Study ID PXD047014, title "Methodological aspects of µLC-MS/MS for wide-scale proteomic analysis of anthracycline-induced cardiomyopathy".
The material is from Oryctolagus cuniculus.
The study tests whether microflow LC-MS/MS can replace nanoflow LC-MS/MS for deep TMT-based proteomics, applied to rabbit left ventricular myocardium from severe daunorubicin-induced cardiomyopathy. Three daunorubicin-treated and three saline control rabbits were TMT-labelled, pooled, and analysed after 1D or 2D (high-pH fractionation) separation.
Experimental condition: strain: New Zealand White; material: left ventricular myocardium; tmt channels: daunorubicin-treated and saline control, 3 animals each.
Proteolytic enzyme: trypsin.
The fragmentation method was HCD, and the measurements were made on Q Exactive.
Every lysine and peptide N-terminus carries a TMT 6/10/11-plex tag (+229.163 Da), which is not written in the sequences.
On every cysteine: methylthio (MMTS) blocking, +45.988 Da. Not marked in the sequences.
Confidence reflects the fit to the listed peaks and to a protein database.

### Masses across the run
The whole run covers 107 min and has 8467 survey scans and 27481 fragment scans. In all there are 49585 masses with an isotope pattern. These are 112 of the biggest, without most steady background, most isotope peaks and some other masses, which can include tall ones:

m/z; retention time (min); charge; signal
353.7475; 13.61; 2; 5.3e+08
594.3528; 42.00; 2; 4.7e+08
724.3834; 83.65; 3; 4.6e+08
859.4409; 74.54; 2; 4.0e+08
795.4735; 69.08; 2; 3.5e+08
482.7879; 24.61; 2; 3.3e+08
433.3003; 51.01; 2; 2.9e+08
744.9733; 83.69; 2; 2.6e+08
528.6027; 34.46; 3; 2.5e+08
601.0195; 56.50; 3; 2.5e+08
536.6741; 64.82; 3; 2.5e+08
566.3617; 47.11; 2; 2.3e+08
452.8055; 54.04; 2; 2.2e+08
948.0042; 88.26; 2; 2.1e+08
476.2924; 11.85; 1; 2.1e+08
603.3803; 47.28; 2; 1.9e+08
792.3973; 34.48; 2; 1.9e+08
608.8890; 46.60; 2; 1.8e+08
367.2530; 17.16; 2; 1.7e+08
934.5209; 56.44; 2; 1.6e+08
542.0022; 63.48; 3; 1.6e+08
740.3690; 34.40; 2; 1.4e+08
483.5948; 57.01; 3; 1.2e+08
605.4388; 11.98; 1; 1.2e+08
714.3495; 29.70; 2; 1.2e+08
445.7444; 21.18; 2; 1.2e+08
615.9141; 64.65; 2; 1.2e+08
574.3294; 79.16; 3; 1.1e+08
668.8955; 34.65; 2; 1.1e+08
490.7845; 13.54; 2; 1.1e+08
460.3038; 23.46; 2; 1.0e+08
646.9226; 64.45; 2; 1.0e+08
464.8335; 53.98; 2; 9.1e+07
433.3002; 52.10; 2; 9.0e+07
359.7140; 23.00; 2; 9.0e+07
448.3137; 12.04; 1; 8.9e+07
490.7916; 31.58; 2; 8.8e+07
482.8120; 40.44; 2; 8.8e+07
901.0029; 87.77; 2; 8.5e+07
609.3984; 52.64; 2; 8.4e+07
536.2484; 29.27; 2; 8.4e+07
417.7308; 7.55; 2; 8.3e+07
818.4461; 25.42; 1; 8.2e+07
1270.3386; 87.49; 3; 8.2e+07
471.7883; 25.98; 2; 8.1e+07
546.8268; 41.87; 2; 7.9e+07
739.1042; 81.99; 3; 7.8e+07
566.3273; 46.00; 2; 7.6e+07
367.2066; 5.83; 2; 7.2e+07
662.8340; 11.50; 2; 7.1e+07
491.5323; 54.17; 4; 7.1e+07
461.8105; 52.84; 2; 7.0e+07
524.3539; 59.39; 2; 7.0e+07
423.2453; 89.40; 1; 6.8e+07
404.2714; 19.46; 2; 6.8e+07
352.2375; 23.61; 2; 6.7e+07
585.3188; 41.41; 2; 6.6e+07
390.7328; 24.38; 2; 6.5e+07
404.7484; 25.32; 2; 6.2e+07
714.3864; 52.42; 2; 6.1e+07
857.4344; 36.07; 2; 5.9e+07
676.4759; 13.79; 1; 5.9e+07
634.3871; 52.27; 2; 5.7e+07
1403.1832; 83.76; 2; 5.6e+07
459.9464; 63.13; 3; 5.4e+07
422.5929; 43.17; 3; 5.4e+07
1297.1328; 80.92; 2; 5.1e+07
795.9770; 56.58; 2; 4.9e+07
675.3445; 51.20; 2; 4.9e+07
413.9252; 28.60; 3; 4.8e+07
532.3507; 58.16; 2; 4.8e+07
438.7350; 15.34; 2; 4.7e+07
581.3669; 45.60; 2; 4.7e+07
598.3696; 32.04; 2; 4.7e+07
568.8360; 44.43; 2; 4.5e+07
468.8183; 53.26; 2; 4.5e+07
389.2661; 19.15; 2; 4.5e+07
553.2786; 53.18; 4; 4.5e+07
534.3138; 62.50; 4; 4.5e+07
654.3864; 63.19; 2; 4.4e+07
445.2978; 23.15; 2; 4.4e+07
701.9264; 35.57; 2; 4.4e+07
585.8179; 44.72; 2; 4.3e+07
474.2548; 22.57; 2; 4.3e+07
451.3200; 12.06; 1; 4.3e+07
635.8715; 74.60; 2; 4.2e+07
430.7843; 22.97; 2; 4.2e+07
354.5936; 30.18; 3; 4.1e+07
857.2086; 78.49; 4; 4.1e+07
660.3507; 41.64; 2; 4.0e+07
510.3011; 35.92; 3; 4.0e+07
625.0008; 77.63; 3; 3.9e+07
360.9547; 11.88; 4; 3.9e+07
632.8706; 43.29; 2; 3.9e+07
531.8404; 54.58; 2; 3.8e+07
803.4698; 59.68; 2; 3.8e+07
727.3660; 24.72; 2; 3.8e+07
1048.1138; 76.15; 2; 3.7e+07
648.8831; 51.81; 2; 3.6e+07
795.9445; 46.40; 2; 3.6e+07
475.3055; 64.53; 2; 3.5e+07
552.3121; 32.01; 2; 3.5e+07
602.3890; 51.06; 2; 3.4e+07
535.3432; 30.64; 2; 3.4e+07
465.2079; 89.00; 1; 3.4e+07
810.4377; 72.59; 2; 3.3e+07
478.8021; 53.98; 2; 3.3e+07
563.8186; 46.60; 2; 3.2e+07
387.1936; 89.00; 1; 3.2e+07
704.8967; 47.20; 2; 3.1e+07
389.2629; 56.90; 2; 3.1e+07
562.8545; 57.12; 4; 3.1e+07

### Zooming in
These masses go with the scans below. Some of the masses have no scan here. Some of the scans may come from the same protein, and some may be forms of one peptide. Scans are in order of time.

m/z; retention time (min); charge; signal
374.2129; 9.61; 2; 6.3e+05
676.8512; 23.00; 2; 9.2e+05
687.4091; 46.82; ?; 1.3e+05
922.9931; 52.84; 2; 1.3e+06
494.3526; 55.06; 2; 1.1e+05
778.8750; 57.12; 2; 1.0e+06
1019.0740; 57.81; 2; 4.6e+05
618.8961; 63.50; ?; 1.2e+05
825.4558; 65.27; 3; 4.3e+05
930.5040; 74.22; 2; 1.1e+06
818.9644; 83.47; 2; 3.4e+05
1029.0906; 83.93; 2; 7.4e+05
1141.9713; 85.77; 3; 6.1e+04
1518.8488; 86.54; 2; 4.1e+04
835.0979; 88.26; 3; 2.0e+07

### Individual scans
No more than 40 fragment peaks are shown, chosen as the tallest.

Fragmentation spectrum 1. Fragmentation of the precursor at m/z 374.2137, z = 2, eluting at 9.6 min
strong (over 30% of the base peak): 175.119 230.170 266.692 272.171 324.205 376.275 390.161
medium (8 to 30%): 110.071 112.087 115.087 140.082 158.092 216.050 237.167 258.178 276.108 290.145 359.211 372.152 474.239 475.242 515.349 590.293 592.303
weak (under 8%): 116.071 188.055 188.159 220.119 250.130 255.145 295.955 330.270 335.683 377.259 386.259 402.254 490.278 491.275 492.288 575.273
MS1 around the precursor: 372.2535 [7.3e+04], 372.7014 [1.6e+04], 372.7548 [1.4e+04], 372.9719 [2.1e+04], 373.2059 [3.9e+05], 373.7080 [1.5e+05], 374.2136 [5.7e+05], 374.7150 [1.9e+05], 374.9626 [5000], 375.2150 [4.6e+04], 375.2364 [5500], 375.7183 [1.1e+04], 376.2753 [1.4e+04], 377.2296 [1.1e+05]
Assignment: none found

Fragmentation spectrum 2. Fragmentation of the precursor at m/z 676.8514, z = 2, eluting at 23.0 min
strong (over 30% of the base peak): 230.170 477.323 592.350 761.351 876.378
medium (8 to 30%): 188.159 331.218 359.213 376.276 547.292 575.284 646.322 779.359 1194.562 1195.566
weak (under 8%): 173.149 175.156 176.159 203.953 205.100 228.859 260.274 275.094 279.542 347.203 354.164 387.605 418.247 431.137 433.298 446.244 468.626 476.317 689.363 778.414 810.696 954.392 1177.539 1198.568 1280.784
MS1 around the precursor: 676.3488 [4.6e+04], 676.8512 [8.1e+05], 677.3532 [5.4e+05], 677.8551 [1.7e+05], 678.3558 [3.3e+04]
Assignment: ESEADN(deam)TK (confident)
Source protein: PDZ and LIM domain 5 (PDLIM5, A0A5F9CH65)
Interpreted peaks: whole tag 230.170 | a1+ 331.218 | b1+ 359.213 | y1+ 376.276 | a2+ 418.247 | b2+ 446.244 | y2+ 477.323 | a3+ 547.292 | b3+ 575.284 | y3+ 592.350 | b4+ 646.322 | y4-H2O+ 689.363 | b5+ 761.351 | y5+ 778.414 | b6+ 876.378

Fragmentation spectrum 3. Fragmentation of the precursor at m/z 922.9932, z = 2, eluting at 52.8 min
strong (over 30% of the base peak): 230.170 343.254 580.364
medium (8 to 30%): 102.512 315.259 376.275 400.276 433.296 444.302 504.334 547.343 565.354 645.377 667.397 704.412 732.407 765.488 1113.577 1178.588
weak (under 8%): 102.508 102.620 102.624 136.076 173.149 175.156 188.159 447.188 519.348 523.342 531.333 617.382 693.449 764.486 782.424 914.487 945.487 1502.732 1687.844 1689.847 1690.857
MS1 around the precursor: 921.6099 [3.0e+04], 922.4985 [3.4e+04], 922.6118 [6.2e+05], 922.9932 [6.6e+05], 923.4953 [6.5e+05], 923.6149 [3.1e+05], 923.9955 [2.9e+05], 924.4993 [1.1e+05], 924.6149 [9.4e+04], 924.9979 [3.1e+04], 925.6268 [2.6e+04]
Assignment: LTSNSPAYDYAGK (confident)
Source protein: Cytochrome c oxidase subunit 7A2-like, mitochondrial (LOC100345955, G1TMH7)
Interpreted peaks: Imm-Y 136.076 | whole tag 230.170 | a1+ 315.259 | b1+ 343.254 | y1+ 376.275 | y2+ 433.296 | b2+ 444.302 | internal PAYD 447.188 | y3+ 504.334 | b3+ 531.333 | a4+ 617.382 | b4+ 645.377 | y4+ 667.397 | a5+ 704.412 | b5+ 732.407 | y5+ 782.424 | precursor-NH3++ 914.487 | y6+ 945.487 | y8+ 1113.577 | b9+ 1178.588 | y12+ 1502.732

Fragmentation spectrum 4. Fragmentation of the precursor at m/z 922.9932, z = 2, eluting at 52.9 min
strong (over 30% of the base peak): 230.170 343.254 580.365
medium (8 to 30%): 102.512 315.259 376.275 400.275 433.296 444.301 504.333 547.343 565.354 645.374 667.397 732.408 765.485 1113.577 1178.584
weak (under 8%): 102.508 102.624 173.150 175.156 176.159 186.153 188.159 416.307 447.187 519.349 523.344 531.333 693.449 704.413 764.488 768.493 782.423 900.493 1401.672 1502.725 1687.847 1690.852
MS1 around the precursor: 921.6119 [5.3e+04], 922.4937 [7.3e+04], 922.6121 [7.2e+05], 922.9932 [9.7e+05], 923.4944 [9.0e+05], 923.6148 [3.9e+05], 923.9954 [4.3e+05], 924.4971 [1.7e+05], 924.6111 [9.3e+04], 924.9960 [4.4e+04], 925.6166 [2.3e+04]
Same precursor as scan 3 and at about the same time. Shared peaks include that scan's b9+, y1+, y2+, y3+, y4+, y5+, y8+ and y12+.
Assignment: LTSNSPAYDYAGK (confident)
Source protein: Cytochrome c oxidase subunit 7A2-like, mitochondrial (LOC100345955, G1TMH7)
Interpreted peaks: whole tag 230.170 | a1+ 315.259 | b1+ 343.254 | y1+ 376.275 | a2+ 416.307 | y2+ 433.296 | b2+ 444.301 | internal PAYD 447.187 | y3+ 504.333 | b3+ 531.333 | b4+ 645.374 | y4+ 667.397 | a5+ 704.413 | b5+ 732.408 | y5+ 782.423 | b7+ 900.493 | y8+ 1113.577 | b9+ 1178.584 | y11+ 1401.672 | y12+ 1502.725

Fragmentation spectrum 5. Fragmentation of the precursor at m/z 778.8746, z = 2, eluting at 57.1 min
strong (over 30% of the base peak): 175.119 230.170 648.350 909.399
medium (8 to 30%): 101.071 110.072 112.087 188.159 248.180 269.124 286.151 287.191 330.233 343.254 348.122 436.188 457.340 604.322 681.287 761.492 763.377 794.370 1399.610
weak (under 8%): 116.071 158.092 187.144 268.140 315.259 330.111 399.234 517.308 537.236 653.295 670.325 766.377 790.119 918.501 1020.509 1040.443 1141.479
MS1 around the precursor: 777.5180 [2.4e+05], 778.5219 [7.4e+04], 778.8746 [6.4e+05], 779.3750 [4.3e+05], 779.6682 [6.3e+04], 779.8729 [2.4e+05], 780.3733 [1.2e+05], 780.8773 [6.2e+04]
Assignment: GCTGSLN(deam)MTLQR (confident)
Source protein: PDZ and LIM domain 5 (PDLIM5, A0A5F9CH65)
Interpreted peaks: Imm-Q 101.071 | Imm-R-NH3 112.087 | y1-NH3+ 158.092 | y1+ 175.119 | whole tag 230.170 | y2-NH3+ 286.151 | b1+ 287.191 | internal N(deam)MT-H2O 330.111 | internal N(deam)MT 348.122 | y3-NH3+ 399.234 | b2+ 436.188 | y4+ 517.308 | b3+ 537.236 | y5+ 648.350 | a5+ 653.295 | b5+ 681.287 | y6+ 763.377 | a6+ 766.377 | b6+ 794.370 | b7+ 909.399 | y9+ 1020.509 | b8+ 1040.443 | b9+ 1141.479

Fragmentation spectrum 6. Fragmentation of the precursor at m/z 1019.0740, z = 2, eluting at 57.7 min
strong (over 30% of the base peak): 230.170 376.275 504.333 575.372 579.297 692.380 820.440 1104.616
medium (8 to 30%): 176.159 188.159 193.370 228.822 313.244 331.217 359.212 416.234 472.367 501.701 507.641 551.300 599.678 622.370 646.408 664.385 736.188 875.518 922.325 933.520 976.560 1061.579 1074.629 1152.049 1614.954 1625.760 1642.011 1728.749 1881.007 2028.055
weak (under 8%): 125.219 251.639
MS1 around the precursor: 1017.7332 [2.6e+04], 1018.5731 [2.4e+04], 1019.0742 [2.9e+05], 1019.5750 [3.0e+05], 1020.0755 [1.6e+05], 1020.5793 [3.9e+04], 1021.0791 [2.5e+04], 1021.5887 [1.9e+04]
Assignment: EGYLQIGATTQAAQK (confident)
Source protein: Liver carboxylesterase 1 (P12337)
Interpreted peaks: whole tag 230.170 | a1+ 331.217 | b1+ 359.212 | y1+ 376.275 | b2+ 416.234 | y2+ 504.333 | a3+ 551.300 | y3+ 575.372 | b3+ 579.297 | y4+ 646.408 | y11-H2O++ 664.385 | b4+ 692.380 | b5+ 820.440 | y6+ 875.518 | b6+ 933.520 | y7+ 976.560 | b8+ 1061.579 | y9+ 1104.616

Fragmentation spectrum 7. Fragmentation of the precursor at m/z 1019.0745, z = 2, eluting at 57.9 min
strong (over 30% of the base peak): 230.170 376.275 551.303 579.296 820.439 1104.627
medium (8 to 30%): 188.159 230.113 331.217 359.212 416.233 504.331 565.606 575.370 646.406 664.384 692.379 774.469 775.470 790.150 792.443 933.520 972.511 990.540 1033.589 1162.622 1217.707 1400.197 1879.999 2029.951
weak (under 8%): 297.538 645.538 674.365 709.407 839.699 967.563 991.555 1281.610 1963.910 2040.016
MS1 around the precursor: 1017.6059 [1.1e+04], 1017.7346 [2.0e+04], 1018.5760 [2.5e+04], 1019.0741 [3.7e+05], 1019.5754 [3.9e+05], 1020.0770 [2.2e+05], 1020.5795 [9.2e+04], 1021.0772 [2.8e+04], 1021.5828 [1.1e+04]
The same precursor as scan 6 and at about the same time. Shared peaks include scan 6's b4+, b5+, b6+, y1+, y2+, y3+, y4+ and y9+.
Assignment: EGYLQIGATTQAAQK (confident)
Source protein: Liver carboxylesterase 1 (P12337)
Interpreted peaks: internal TQ 230.113 | whole tag 230.170 | a1+ 331.217 | b1+ 359.212 | y1+ 376.275 | b2+ 416.233 | y2+ 504.331 | a3+ 551.303 | y3+ 575.370 | b3+ 579.296 | y4+ 646.406 | y11-H2O++ 664.384 | b4-H2O+ 674.365 | b4+ 692.379 | y5+ 774.469 | a5+ 792.443 | b5+ 820.439 | b6+ 933.520 | b7+ 990.540 | y9+ 1104.627 | b9+ 1162.622 | y10+ 1217.707

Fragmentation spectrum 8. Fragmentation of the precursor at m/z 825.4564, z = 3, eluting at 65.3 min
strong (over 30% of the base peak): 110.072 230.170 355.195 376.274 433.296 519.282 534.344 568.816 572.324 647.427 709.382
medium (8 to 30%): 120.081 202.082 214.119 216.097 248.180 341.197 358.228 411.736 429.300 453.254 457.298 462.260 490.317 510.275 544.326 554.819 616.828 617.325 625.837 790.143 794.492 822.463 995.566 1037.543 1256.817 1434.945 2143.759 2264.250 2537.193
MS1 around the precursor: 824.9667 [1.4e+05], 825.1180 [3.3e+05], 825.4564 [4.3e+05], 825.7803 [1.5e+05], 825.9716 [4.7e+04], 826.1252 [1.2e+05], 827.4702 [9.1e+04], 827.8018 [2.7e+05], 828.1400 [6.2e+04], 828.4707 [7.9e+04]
Assignment: VNEHITNVNVESNFITGK isolated at M+1 (confident)
Source protein: Leiomodin-2 (LMOD2, A0A5F9CAR8)
Interpreted peaks: Imm-H 110.072 | Imm-F 120.081 | internal SN 202.082 | internal NV 214.119 | internal TN 216.097 | whole tag 230.170 | b4++ 355.195 | y1+ 376.274 | b5++ 411.736 | y2+ 433.296 | b6-H2O++ 453.254 | b6++ 462.260 | b7-H2O++ 510.275 | b7++ 519.282 | y3+ 534.344 | a3+ 544.326 | b8++ 568.816 | b3+ 572.324 | b9-H2O++ 616.828 | b9-NH3++ 617.325 | b9++ 625.837 | y4+ 647.427 | b4+ 709.382 | y5+ 794.492 | b5+ 822.463 | y7+ 995.566

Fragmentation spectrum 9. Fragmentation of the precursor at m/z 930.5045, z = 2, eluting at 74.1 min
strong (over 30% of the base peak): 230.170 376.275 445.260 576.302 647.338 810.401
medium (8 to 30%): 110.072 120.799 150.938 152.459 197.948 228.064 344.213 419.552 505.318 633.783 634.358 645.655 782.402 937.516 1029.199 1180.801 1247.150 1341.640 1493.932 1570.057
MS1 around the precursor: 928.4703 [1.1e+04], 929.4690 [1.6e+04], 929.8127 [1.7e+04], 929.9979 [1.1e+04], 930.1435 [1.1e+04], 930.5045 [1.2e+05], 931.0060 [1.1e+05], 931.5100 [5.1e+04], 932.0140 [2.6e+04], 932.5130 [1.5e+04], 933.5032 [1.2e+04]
Assignment: NTMAYIGFVEEK (confident)
Source protein: PDZ and LIM domain 5 (PDLIM5, A0A5F9CH65)
Interpreted peaks: whole tag 230.170 | b1+ 344.213 | y1+ 376.275 | b2+ 445.260 | y2+ 505.318 | b3+ 576.302 | y3+ 634.358 | b4+ 647.338 | a5+ 782.402 | b5+ 810.401 | y6+ 937.516

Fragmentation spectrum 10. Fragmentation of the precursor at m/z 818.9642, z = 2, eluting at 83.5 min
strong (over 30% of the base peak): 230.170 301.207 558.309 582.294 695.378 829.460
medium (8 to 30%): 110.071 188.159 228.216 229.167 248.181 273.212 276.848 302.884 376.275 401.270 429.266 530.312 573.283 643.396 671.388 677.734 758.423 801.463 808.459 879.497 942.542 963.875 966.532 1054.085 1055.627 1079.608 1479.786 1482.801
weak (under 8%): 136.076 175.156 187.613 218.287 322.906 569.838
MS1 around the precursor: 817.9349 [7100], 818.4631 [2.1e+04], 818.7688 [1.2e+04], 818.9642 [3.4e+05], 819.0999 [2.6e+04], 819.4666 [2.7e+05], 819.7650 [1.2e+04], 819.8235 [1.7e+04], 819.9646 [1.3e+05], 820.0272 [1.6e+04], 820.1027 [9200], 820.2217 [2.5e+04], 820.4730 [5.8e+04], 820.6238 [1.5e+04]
Assignment: AQELSALLGCK (confident)
Source protein: Haloacid dehalogenase-like hydrolase domain-containing 5 (HDHD5, G1SWP1)
Interpreted peaks: whole tag 230.170 | a1+ 273.212 | b1+ 301.207 | y1+ 376.275 | a2+ 401.270 | b2+ 429.266 | a3+ 530.312 | b3+ 558.309 | y3+ 582.294 | a4+ 643.396 | b4+ 671.388 | y4+ 695.378 | b5+ 758.423 | a6+ 801.463 | y5+ 808.459 | b6+ 829.460 | y6+ 879.497 | b7+ 942.542 | y7+ 966.532 | b8+ 1055.627 | y8+ 1079.608

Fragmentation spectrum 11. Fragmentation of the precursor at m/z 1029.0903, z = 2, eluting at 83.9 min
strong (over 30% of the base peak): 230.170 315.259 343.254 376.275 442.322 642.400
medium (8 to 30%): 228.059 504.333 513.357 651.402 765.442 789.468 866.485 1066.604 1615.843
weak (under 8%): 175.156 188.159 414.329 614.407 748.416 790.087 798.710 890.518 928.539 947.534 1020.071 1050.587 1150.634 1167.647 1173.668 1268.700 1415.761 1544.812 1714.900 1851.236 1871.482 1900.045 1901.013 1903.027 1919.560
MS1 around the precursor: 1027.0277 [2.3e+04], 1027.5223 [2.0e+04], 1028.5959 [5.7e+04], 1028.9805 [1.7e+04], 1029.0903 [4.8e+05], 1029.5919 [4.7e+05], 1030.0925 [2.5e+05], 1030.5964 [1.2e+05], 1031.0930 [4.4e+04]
Assignment: LVAEFTTSLTNFQK (confident)
Source protein: Syntaxin-7 (STX7, A0A5F9C525)
Interpreted peaks: whole tag 230.170 | a1+ 315.259 | b1+ 343.254 | y1+ 376.275 | a2+ 414.329 | b2+ 442.322 | y2+ 504.333 | b3+ 513.357 | a4+ 614.407 | b4+ 642.400 | y3+ 651.402 | y4-NH3+ 748.416 | y4+ 765.442 | b5+ 789.468 | y5+ 866.485 | b6+ 890.518 | precursor-H2O++ 1020.071 | y7+ 1066.604 | y8-NH3+ 1150.634 | y8+ 1167.647 | b9-H2O+ 1173.668 | y9+ 1268.700 | y10+ 1415.761 | y11+ 1544.812 | y12+ 1615.843 | y13+ 1714.900

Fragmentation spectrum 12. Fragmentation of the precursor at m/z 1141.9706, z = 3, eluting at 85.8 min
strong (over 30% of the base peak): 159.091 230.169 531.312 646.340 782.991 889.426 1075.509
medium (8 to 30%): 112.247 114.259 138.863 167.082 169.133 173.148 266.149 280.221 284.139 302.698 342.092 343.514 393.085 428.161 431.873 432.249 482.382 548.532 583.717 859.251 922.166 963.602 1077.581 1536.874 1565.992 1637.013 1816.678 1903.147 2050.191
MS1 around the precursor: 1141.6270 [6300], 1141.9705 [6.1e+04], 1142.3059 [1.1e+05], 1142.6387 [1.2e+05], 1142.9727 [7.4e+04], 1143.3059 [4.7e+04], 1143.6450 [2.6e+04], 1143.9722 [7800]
Assignment: MAVDQDWPSVYPVAAPFKPSVVPLPVR (fairly confident)
Source protein: Mitochondrial ribosomal protein S35 (MRPS35, G1TB57)
Interpreted peaks: Imm-W 159.091 | whole tag 230.169 | internal WP 284.139 | b2+ 432.249 | b3+ 531.312 | b4+ 646.340 | y12++ 782.991 | b6+ 889.426 | y9+ 963.602 | b7+ 1075.509 | y16+ 1903.147

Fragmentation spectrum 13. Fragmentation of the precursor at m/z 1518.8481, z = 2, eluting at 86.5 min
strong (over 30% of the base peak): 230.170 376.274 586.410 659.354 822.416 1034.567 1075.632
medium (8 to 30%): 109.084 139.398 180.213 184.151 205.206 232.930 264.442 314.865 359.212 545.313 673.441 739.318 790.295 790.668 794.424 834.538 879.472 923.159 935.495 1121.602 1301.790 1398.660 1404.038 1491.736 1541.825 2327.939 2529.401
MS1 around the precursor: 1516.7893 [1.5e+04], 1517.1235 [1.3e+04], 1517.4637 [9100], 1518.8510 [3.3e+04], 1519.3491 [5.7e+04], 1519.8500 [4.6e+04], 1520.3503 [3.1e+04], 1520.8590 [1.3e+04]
Assignment: ESVNYLVSQQNMLLIPASFSPLK (confident)
Source protein: Nipsnap homolog 3A (NIPSNAP3A, G1SU01)
Interpreted peaks: whole tag 230.170 | b1+ 359.212 | y1+ 376.274 | b3+ 545.313 | y3+ 586.410 | b4+ 659.354 | y4+ 673.441 | a5+ 794.424 | b5+ 822.416 | b6+ 935.495 | b7+ 1034.567 | y8+ 1075.632 | b8+ 1121.602 | y10+ 1301.790

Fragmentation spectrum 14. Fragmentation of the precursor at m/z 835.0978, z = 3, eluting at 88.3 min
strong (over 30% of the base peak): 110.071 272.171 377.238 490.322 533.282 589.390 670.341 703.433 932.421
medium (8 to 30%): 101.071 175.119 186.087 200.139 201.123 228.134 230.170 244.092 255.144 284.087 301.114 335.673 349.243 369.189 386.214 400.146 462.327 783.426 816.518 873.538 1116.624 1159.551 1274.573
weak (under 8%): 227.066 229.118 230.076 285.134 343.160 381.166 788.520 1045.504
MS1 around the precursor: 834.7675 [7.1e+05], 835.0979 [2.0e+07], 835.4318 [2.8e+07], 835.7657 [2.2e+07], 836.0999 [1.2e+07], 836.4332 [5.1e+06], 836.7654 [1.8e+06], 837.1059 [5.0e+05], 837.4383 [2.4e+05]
Assignment: FIVNLGQDIDNLCLHFNPR (confident)
Source protein: Galectin (LGALS1, G1TPZ1)
Interpreted peaks: Imm-Q 101.071 | Imm-H 110.071 | y1+ 175.119 | internal GQ 186.087 | internal NL-CO 200.139 | internal DI-CO 201.123 | internal NL 228.134 | internal DI 229.118 | internal DN 230.076 | whole tag 230.170 | internal QD 244.092 | y2-NH3+ 255.144 | y2+ 272.171 | internal HF 285.134 | internal GQD 301.114 | y5++ 335.673 | internal IDN 343.160 | a1+ 349.243 | y3-NH3+ 369.189 | b1+ 377.238 | y3+ 386.214 | internal CLH 400.146 | a2+ 462.327 | b2+ 490.322 | y4+ 533.282 | b3+ 589.390 | y5+ 670.341 | b4+ 703.433 | y6+ 783.426 | a5+ 788.520 | b5+ 816.518 | b6+ 873.538 | y7+ 932.421 | y8+ 1045.504 | b8+ 1116.624 | y9+ 1159.551 | y10+ 1274.573

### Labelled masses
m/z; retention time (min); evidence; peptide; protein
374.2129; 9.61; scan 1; unknown; -
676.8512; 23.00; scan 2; ESEADN(deam)TK; PDLIM5
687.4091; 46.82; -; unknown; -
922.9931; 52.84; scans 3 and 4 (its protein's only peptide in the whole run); LTSNSPAYDYAGK; Cytochrome c oxidase subunit 7A2-like, mitochondrial (G1TMH7) (rests on one peptide)
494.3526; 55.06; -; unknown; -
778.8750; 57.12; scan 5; GCTGSLN(deam)MTLQR; PDLIM5
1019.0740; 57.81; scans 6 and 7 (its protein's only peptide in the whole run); EGYLQIGATTQAAQK; Liver carboxylesterase 1 (P12337) (rests on one peptide)
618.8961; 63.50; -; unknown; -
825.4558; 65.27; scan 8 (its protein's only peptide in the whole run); VNEHITNVNVESNFITGK isolated at M+1; LMOD2 (rests on one peptide)
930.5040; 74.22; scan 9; NTMAYIGFVEEK; PDLIM5
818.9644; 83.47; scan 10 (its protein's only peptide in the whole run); AQELSALLGCK; HDHD5 (rests on one peptide)
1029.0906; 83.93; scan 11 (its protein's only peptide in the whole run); LVAEFTTSLTNFQK; STX7 (rests on one peptide)
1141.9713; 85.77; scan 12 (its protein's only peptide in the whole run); MAVDQDWPSVYPVAAPFKPSVVPLPVR; MRPS35 (rests on one peptide)
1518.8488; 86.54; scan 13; ESVNYLVSQQNMLLIPASFSPLK; NIPSNAP3A
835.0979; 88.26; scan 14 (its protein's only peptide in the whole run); FIVNLGQDIDNLCLHFNPR; LGALS1 (rests on one peptide)

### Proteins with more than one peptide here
- Scans 2, 5 and 9: 3 peptides of PDZ and LIM domain 5 (PDLIM5, A0A5F9CH65). These scans cover residues 130-141, 257-264 and 542-553 of its 687 residues.